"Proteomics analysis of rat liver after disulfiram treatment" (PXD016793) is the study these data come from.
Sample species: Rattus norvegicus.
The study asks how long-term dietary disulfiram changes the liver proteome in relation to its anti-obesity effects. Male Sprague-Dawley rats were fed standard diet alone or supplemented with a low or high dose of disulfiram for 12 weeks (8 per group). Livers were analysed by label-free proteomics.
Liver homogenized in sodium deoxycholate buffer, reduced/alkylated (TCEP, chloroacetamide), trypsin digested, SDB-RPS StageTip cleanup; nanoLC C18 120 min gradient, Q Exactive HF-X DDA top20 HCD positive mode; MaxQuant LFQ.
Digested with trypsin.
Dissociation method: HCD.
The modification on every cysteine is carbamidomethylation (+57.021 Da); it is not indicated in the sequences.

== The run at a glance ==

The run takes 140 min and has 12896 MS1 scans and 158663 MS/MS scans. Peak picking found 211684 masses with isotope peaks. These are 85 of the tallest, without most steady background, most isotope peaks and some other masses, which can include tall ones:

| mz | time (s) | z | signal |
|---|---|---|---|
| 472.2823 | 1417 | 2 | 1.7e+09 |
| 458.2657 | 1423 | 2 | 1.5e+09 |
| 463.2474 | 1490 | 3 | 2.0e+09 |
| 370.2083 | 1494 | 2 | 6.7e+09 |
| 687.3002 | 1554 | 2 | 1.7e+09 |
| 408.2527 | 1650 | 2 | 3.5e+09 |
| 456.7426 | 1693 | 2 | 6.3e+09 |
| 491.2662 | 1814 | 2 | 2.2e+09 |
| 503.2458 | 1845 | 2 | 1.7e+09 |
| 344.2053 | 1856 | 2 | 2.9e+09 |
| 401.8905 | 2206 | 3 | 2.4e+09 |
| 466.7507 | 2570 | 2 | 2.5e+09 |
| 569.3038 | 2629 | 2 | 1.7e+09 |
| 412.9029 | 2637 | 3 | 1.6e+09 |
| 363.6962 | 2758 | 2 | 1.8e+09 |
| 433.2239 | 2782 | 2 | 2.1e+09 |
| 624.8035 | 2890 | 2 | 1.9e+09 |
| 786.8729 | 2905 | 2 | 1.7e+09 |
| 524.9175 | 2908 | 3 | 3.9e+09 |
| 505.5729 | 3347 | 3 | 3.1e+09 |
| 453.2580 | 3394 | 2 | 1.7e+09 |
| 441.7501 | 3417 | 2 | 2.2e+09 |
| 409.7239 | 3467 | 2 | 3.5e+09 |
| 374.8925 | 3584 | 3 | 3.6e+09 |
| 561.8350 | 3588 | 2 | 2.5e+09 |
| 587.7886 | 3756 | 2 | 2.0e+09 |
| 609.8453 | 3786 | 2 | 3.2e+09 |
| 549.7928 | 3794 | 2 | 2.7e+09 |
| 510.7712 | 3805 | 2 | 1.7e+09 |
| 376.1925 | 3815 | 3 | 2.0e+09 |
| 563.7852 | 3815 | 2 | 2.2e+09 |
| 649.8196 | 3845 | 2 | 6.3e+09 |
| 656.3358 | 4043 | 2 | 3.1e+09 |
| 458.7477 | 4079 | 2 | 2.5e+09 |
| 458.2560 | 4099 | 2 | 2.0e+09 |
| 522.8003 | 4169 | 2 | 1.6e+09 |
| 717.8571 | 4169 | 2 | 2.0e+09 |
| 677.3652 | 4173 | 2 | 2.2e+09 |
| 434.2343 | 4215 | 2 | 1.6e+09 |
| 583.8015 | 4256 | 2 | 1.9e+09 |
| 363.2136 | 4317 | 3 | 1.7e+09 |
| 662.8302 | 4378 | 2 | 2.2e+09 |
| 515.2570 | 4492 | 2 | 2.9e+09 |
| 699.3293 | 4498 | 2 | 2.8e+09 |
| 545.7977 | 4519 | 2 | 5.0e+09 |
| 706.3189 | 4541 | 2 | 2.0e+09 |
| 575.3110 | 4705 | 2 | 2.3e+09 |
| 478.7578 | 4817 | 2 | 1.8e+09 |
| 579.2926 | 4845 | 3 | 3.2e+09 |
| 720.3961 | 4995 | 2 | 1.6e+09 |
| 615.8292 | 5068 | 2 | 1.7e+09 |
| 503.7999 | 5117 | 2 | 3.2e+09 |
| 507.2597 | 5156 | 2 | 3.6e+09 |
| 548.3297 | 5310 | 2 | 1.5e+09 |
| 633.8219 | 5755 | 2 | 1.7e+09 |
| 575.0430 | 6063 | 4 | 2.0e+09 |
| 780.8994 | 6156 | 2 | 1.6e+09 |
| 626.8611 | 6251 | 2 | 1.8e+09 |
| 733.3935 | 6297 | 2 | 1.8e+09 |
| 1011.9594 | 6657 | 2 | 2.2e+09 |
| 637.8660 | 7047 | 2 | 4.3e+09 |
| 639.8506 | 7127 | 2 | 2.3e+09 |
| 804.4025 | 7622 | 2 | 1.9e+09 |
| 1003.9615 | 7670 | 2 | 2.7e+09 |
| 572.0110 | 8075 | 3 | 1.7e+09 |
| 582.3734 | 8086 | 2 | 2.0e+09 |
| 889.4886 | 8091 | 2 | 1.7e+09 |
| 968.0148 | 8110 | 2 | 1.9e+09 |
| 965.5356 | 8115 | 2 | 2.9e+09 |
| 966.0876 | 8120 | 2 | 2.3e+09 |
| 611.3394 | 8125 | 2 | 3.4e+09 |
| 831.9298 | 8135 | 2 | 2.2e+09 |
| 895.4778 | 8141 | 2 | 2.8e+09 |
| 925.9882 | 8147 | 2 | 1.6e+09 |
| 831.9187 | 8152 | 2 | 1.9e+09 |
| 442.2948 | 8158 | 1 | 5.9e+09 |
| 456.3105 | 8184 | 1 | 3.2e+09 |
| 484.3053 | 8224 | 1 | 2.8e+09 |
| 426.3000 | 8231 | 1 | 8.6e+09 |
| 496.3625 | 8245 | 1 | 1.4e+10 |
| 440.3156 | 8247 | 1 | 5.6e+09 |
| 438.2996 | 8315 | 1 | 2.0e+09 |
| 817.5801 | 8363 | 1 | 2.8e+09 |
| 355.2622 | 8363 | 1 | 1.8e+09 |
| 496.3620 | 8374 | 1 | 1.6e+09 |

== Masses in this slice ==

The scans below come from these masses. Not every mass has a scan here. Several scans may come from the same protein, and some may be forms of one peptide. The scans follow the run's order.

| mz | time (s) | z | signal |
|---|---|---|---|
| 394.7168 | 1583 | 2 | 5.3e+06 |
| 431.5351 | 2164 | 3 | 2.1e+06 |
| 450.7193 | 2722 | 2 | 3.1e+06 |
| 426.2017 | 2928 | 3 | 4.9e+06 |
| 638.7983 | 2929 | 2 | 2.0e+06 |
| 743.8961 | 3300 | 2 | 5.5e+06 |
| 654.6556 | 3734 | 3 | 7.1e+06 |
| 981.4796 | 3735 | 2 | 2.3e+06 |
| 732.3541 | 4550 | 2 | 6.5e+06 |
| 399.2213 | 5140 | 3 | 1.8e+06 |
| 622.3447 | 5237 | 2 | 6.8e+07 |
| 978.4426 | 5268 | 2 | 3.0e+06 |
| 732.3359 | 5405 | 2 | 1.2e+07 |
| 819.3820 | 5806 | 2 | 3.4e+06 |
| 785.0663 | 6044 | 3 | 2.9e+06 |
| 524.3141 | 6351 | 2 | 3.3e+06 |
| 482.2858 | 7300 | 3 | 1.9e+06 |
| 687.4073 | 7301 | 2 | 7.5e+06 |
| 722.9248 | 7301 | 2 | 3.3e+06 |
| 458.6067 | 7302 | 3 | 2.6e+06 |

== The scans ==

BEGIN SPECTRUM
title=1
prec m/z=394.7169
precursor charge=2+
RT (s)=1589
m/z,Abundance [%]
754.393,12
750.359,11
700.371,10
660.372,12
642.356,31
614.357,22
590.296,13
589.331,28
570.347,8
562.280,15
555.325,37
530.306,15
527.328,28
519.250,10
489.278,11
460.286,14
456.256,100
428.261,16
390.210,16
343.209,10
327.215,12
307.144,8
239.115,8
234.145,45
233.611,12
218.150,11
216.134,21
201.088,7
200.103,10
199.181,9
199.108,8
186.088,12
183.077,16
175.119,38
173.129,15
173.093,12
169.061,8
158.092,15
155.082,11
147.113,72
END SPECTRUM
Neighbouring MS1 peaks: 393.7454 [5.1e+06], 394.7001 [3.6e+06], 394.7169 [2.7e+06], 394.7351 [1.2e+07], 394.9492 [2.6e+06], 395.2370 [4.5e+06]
What each peak is: 175.12 is y1, 460.29 is y4, 589.33 is y5, 200.10 is b2, 158.09 is y1-NH3, 700.37 is y6-NH3, 183.08 is b2-NH3
First choice: AQELATR 0.85

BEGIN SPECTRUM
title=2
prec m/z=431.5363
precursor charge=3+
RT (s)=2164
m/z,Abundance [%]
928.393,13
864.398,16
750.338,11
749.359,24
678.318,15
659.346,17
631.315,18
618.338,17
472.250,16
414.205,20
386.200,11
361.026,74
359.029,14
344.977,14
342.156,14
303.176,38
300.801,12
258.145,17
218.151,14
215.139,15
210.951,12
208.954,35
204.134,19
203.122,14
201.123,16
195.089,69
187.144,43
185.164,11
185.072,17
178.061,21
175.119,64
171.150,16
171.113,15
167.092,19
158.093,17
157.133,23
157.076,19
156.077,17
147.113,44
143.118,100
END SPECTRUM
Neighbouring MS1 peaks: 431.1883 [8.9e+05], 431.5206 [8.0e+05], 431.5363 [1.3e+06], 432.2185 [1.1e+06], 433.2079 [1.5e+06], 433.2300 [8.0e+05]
What each peak is: 147.11 is y1, 218.15 is y2, 171.11 is b2, 928.39 is b8, 201.12 is y2-NH3, 864.40 is y7-CH4SO, 143.12 is a2, 342.16 is internal GHF
First choice: GIGHFCQQM(ox)AK 0.90

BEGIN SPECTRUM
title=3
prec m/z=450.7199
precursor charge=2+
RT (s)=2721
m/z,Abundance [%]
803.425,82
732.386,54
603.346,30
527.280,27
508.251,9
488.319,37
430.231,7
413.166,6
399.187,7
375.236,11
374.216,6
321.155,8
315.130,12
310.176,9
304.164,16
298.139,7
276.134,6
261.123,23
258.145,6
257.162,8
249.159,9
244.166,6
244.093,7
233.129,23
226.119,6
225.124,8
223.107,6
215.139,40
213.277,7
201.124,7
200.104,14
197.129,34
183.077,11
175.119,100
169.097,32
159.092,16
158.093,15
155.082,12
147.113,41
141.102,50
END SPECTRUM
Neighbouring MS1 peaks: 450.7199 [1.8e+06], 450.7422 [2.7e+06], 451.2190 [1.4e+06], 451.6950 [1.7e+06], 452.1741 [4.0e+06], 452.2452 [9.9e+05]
What each peak is: none made
First choice: no reliable match

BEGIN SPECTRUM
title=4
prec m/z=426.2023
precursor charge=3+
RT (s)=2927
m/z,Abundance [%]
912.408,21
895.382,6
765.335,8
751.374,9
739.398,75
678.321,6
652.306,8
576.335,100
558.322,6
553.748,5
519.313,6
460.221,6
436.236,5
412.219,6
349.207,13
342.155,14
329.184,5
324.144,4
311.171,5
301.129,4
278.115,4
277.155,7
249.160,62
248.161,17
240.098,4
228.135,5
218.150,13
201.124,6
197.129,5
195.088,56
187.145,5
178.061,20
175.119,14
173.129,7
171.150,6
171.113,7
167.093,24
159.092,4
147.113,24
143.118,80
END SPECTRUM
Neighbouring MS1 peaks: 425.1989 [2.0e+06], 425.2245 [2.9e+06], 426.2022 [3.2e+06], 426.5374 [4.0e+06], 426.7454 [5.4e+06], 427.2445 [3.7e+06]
Compared with scan 2, this peptide measures about 16.00 Da lighter. Shared peaks include scan 2's b2, y1 and y2.
What each peak is: 147.11 is y1, 218.15 is y2, 765.34 is y6, 912.41 is y7, 553.75 is y9++, 171.11 is b2, 228.14 is b3, 201.12 is y2-NH3, 460.22 is y4-NH3, 895.38 is y7-NH3, 143.12 is a2, 342.16 is internal GHF
First choice: GIGHFCQQMAK 0.99

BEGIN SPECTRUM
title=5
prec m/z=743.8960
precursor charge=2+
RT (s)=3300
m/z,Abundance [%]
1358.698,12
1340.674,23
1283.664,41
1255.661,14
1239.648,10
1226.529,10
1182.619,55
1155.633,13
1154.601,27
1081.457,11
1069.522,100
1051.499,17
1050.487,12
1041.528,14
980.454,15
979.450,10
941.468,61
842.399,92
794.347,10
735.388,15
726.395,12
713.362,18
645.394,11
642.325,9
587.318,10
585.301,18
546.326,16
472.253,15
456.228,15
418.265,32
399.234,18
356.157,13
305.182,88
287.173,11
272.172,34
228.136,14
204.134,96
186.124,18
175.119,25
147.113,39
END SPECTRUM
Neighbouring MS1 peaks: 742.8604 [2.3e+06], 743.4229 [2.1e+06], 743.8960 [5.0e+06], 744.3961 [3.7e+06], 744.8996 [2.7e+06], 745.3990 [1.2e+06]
What each peak is: 147.11 is y1, 204.13 is y2, 305.18 is y3, 418.27 is y4, 546.33 is y5, 645.39 is y6, 399.23 is b3, 585.30 is b5, 642.33 is b6, 713.36 is b7, 842.40 is b8, 941.47 is b9, 1069.52 is b10, 1182.62 is b11, 1283.66 is b12, 1340.67 is b13, 186.12 is y2-H2O, 287.17 is y3-H2O, 1051.50 is b10-H2O, 1041.53 is a10, 1255.66 is a12, 735.39 is precursor-NH3++, 228.14 is internal VQ
First choice: RLEGEGAEVQLTGK 0.99

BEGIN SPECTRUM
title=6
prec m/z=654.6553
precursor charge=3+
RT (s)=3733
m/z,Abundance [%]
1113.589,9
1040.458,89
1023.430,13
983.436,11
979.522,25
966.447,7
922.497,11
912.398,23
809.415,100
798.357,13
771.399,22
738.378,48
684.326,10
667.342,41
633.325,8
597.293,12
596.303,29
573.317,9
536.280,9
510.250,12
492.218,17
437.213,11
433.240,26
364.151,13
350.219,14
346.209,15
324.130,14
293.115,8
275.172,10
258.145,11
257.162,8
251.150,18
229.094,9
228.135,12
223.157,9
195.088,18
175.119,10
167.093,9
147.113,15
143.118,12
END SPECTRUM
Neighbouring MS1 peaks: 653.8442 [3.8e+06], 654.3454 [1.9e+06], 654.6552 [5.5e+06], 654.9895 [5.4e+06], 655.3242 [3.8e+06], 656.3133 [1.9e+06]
What each peak is: 147.11 is y1, 275.17 is y2, 346.21 is y3, 433.24 is y4, 596.30 is y5, 667.34 is y6, 738.38 is y7, 809.42 is y8, 922.50 is y9, 979.52 is y10, 251.15 is b2, 350.22 is b3, 510.25 is b4, 798.36 is b8, 912.40 is b9, 983.44 is b10, 492.22 is b10++, 1040.46 is b11, 257.16 is y2-H2O, 258.15 is y2-NH3, 1023.43 is b11-NH3, 223.16 is a2, 229.09 is internal GGN
First choice: HLVCSSGGNAGIAAAYSAQK 0.99

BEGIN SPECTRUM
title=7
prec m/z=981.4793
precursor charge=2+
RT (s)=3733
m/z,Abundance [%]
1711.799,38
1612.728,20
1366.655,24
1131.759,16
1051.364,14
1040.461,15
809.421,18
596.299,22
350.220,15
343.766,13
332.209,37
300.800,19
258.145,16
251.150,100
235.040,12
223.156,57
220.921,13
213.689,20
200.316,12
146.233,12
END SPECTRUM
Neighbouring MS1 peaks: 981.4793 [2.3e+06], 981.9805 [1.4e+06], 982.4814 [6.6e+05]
Same neutral mass as scan 6, at another charge and at about the same time. Shared peaks include scan 6's b2, b3, b11, y5 and y8.
What each peak is: 596.30 is y5, 809.42 is y8, 1612.73 is y17, 1711.80 is y18, 251.15 is b2, 350.22 is b3, 1040.46 is b11, 1366.66 is b15, 258.15 is y2-NH3, 332.21 is b3-H2O, 223.16 is a2
First choice: HLVCSSGGNAGIAAAYSAQK 0.90

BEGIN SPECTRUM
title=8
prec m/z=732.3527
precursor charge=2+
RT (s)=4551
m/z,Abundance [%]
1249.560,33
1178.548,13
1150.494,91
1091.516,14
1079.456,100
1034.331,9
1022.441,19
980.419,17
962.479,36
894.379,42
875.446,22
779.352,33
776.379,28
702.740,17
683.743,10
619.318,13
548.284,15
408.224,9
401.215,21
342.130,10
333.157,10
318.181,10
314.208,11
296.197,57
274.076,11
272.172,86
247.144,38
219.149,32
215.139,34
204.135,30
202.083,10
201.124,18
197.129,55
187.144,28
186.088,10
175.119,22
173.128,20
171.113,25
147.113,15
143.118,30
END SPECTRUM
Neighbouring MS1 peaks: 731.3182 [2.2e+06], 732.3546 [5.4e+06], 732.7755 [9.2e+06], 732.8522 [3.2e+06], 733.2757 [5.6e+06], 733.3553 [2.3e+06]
What each peak is: 175.12 is y1, 272.17 is y2, 401.22 is y3, 548.28 is y4, 619.32 is y5, 779.35 is y6, 894.38 is y7, 1022.44 is y8, 1079.46 is y9, 1150.49 is y10, 1249.56 is y11, 215.14 is b2, 314.21 is b3, 197.13 is b2-H2O, 296.20 is b3-H2O, 187.14 is a2, 143.12 is internal VA-CO, 171.11 is internal VA, 173.13 is internal TV-CO, 186.09 is internal GQ, 201.12 is internal TV
First choice: ITVAGQDCAFEPR 0.99

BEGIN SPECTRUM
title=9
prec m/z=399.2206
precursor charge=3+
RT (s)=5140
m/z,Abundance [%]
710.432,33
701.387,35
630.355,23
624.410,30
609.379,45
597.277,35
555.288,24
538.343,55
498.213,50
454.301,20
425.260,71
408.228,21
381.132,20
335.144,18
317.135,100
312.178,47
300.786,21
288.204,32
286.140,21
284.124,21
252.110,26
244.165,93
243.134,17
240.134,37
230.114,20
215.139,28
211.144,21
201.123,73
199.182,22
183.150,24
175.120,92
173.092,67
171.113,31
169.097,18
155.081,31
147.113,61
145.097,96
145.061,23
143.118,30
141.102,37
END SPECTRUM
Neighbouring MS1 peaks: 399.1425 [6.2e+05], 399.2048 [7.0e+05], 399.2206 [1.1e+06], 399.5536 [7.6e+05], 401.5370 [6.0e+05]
What each peak is: 175.12 is y1, 312.18 is y2, 425.26 is y3, 538.34 is y4, 609.38 is y5, 710.43 is y6, 286.14 is b3, 408.23 is y3-NH3, 145.06 is a2
First choice: DGLEATALLHR 0.99

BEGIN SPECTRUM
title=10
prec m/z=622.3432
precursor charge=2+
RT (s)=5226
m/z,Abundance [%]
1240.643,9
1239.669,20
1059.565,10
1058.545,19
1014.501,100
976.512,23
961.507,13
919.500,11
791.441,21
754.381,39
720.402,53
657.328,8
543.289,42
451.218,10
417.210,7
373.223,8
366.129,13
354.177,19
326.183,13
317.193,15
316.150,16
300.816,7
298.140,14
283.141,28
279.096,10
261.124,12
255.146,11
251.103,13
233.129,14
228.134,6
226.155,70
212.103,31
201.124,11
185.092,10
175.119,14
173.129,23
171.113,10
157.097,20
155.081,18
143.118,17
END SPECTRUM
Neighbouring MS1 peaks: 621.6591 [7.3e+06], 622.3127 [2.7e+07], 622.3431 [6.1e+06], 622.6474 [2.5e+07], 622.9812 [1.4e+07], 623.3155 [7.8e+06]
What each peak is: 175.12 is y1, 720.40 is y6, 791.44 is y7, 919.50 is y9, 976.51 is y10, 171.11 is b2, 143.12 is a2
First choice: AVPGGAAPTIFSR 0.99
Looks chimeric with: LSDYFPKPYPNPEAAR, charge 3, m/z 622.31; its peaks: 201.12 is b2, 316.15 is b3, 317.19 is y3, 543.29 is y5, 657.33 is y6, 754.38 is y7, 1014.50 is y9

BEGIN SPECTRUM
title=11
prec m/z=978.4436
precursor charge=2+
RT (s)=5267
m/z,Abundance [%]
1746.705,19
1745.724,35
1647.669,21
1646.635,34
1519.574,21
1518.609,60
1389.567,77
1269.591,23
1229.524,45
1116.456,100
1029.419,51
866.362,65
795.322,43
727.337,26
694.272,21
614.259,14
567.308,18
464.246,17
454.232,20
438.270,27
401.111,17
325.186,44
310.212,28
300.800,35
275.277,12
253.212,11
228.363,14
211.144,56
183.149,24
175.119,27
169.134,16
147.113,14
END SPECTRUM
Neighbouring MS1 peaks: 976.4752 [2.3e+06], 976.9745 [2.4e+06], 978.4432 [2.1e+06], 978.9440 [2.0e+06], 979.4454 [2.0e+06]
What each peak is: 175.12 is y1, 694.27 is y5, 795.32 is y6, 866.36 is y7, 1029.42 is y8, 1116.46 is y9, 1229.52 is y10, 1389.57 is y11, 1518.61 is y12, 1745.72 is y14, 211.14 is b2, 310.21 is b3, 438.27 is b4, 567.31 is b5, 727.34 is b6, 183.15 is a2, 325.19 is internal PVQ, 614.26 is internal PVQEC
First choice: LPVQECLSYATCAQCR 0.99

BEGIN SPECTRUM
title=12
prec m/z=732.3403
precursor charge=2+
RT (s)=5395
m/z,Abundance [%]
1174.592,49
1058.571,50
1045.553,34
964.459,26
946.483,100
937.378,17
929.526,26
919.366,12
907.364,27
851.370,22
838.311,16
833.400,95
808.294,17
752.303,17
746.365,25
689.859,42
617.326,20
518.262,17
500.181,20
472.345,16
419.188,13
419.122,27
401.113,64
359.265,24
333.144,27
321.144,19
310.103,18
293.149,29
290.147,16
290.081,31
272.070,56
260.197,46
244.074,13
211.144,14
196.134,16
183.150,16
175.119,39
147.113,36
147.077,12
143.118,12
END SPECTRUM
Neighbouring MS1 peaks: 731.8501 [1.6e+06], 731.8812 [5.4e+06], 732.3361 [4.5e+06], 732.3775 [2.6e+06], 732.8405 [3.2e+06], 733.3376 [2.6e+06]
What each peak is: 175.12 is y1, 290.15 is y2, 419.19 is y3, 518.26 is y4, 617.33 is y5, 746.37 is y6, 833.40 is y7, 946.48 is y8, 1045.55 is y9, 1174.59 is y10, 290.08 is b2, 419.12 is b3, 272.07 is b2-H2O, 401.11 is b3-H2O, 500.18 is b4-H2O
First choice: ECEVLSEVVEDR 0.99

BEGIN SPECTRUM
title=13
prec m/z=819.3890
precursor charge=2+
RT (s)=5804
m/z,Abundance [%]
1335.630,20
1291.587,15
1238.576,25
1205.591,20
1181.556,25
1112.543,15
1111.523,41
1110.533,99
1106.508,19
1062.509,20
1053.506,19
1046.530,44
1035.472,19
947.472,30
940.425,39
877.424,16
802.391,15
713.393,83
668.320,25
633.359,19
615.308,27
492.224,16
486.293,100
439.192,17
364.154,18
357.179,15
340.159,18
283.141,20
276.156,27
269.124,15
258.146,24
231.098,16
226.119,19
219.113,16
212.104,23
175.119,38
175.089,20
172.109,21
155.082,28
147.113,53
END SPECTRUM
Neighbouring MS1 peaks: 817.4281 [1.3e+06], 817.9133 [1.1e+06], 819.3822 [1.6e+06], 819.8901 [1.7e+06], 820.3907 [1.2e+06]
What each peak is: 147.11 is y1, 276.16 is y2, 486.29 is y4, 633.36 is y5, 940.43 is y7, 1053.51 is y8, 1110.53 is y9, 1181.56 is y10, 1238.58 is y11, 1335.63 is y12, 668.32 is y12++, 258.15 is y2-H2O, 1046.53 is y9-CH4SO, 439.19 is b6-H2O, 155.08 is internal GP, 212.10 is internal GGP, 226.12 is internal PGA, 269.12 is internal GGPG, 283.14 is internal GPGA
First choice: STGGPGAGLCM(ox)FPLEK 0.99

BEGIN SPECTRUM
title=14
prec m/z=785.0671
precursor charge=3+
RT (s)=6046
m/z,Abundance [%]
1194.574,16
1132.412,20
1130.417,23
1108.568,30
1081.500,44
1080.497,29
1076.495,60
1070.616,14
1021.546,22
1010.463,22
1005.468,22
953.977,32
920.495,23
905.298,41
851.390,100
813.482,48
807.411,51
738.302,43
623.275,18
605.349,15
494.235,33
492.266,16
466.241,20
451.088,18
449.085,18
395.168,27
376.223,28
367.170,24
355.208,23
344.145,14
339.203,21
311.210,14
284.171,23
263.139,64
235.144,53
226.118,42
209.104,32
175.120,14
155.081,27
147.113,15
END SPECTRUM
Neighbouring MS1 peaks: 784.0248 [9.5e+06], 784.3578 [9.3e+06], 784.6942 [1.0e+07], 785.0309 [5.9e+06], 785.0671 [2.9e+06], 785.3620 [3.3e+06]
What each peak is: 147.11 is y1, 813.48 is y7, 1070.62 is y10, 953.98 is y18++, 263.14 is b2, 376.22 is b3, 235.14 is a2
First choice: VYLAPDGTSSEYGSIPVDINKK 0.90

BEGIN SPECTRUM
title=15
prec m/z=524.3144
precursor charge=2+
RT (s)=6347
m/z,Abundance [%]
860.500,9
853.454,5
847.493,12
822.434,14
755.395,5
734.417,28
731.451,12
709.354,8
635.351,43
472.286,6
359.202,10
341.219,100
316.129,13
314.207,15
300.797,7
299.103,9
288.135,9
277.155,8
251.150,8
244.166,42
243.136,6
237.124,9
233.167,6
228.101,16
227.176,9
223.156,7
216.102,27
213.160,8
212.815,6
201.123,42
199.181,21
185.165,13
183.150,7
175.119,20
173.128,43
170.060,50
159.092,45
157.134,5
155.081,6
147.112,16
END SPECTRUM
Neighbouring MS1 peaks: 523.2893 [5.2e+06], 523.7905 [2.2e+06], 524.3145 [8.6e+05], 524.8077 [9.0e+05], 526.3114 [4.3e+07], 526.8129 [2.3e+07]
What each peak is: 175.12 is y1, 734.42 is y6, 847.49 is y7, 201.12 is b2, 314.21 is b3, 359.20 is y6-NH3++, 173.13 is a2
First choice: VTLGLFELR 0.25

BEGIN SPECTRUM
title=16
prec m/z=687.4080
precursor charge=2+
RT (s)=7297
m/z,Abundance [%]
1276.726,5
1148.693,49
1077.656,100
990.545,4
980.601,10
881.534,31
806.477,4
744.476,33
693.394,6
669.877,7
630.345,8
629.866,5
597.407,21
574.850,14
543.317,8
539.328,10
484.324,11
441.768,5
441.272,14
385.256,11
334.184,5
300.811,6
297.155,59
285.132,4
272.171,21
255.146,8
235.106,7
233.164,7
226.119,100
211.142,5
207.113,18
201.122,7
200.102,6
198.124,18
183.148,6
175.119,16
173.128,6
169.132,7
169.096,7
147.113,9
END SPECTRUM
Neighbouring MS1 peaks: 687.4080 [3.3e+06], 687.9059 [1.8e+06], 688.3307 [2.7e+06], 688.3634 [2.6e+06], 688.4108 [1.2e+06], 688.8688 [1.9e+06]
What each peak is: 175.12 is y1, 272.17 is y2, 385.26 is y3, 484.32 is y4, 597.41 is y5, 744.48 is y6, 881.53 is y7, 441.27 is y7++, 980.60 is y8, 1077.66 is y9, 539.33 is y9++, 1148.69 is y10, 574.85 is y10++, 226.12 is b2, 297.16 is b3, 255.15 is y2-NH3, 198.12 is a2, 169.10 is internal AP, 183.15 is internal IP-CO, 200.10 is internal QA, 211.14 is internal IP, 285.13 is internal HF
First choice: PQAPVHFLVIPR 0.99

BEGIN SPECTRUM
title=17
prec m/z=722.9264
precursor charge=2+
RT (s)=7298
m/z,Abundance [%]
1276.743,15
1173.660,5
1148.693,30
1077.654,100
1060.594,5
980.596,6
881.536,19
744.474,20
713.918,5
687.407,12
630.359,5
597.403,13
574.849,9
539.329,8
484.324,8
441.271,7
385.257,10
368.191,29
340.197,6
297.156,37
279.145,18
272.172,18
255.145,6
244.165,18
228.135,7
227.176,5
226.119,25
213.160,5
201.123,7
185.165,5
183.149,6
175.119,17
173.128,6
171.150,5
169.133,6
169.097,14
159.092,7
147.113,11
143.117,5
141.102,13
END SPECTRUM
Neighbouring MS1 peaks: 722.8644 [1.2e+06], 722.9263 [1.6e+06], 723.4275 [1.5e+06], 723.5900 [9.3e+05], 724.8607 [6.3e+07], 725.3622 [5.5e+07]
Relative to scan 16, the neutral mass is about 71.04 Da heavier. The two peak together, so the shorter may have broken off the longer in the ion source. The peaks in common include that scan's y6, y7, y7++, y8, y9, y9++, y10 and y10++. Moved by the same mass: that scan's b2 to 297.16 (b3 here), b3 to 368.19 (b4 here).
What each peak is: 175.12 is y1, 272.17 is y2, 385.26 is y3, 484.32 is y4, 597.40 is y5, 744.47 is y6, 881.54 is y7, 441.27 is y7++, 980.60 is y8, 1077.65 is y9, 539.33 is y9++, 1148.69 is y10, 574.85 is y10++, 1276.74 is y11, 687.41 is y12++, 169.10 is b2, 297.16 is b3, 368.19 is b4, 1060.59 is b10, 255.15 is y2-NH3, 630.36 is y11-NH3++, 279.15 is b3-H2O, 141.10 is a2, 340.20 is a4, 713.92 is precursor-H2O++, 185.17 is internal LV-CO, 213.16 is internal LV, 226.12 is internal PQ
First choice: APQAPVHFLVIPR 0.99

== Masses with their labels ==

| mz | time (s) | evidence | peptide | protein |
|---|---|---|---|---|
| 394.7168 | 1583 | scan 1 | AQELATR | Sdsl |
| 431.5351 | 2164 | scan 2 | GIGHFCQQM(ox)AK | Sdsl |
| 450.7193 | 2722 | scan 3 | unknown | - |
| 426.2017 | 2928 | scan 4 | GIGHFCQQMAK | Sdsl |
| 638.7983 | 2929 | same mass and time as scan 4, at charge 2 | GIGHFCQQMAK | Sdsl |
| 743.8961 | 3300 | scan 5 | RLEGEGAEVQLTGK | Sdsl |
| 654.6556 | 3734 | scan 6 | HLVCSSGGNAGIAAAYSAQK | Sdsl |
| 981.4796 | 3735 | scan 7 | HLVCSSGGNAGIAAAYSAQK | Sdsl |
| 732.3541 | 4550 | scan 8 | ITVAGQDCAFEPR | Plxnb2 |
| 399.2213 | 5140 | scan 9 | DGLEATALLHR | Plxnb2 |
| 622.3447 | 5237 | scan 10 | AVPGGAAPTIFSR | Hint2 |
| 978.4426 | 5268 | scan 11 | LPVQECLSYATCAQCR | Plxnb2 |
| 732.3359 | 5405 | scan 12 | ECEVLSEVVEDR | Sdsl |
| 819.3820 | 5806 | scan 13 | STGGPGAGLCM(ox)FPLEK | Plxnb2 |
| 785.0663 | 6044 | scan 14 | VYLAPDGTSSEYGSIPVDINKK | Plxnb2 |
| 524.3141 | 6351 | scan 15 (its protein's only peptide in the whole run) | VTLGLFELR (only a guess) | Gmip, if the peptide is right (rests on one peptide) |
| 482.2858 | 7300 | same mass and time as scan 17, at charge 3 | APQAPVHFLVIPR | Hint2 |
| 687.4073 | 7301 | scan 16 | PQAPVHFLVIPR | Hint2 |
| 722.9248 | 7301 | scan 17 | APQAPVHFLVIPR | Hint2 |
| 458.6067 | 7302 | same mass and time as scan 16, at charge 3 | PQAPVHFLVIPR | Hint2 |

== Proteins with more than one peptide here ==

- Scans 1, 2, 4, 5, 6, 7 and 12: 5 peptides of Serine dehydratase-like (Sdsl, A0A6N3IN21). These scans cover residues 51-61, 66-85, 105-118, 127-133 and 244-255 of its 329 residues.
- Scans 8, 9, 11, 13 and 14: 5 peptides of Plexin-B2 (Plxnb2, A6K7K6). These scans cover residues 304-319, 379-389, 420-441, 466-481 and 841-853 of its 1841 residues.
- Scans 10, 16 and 17: 3 peptides of Histidine triad nucleotide binding protein 2 (Hint2, D4AB01). These scans cover residues 72-84 and 108-120 of its 189 residues.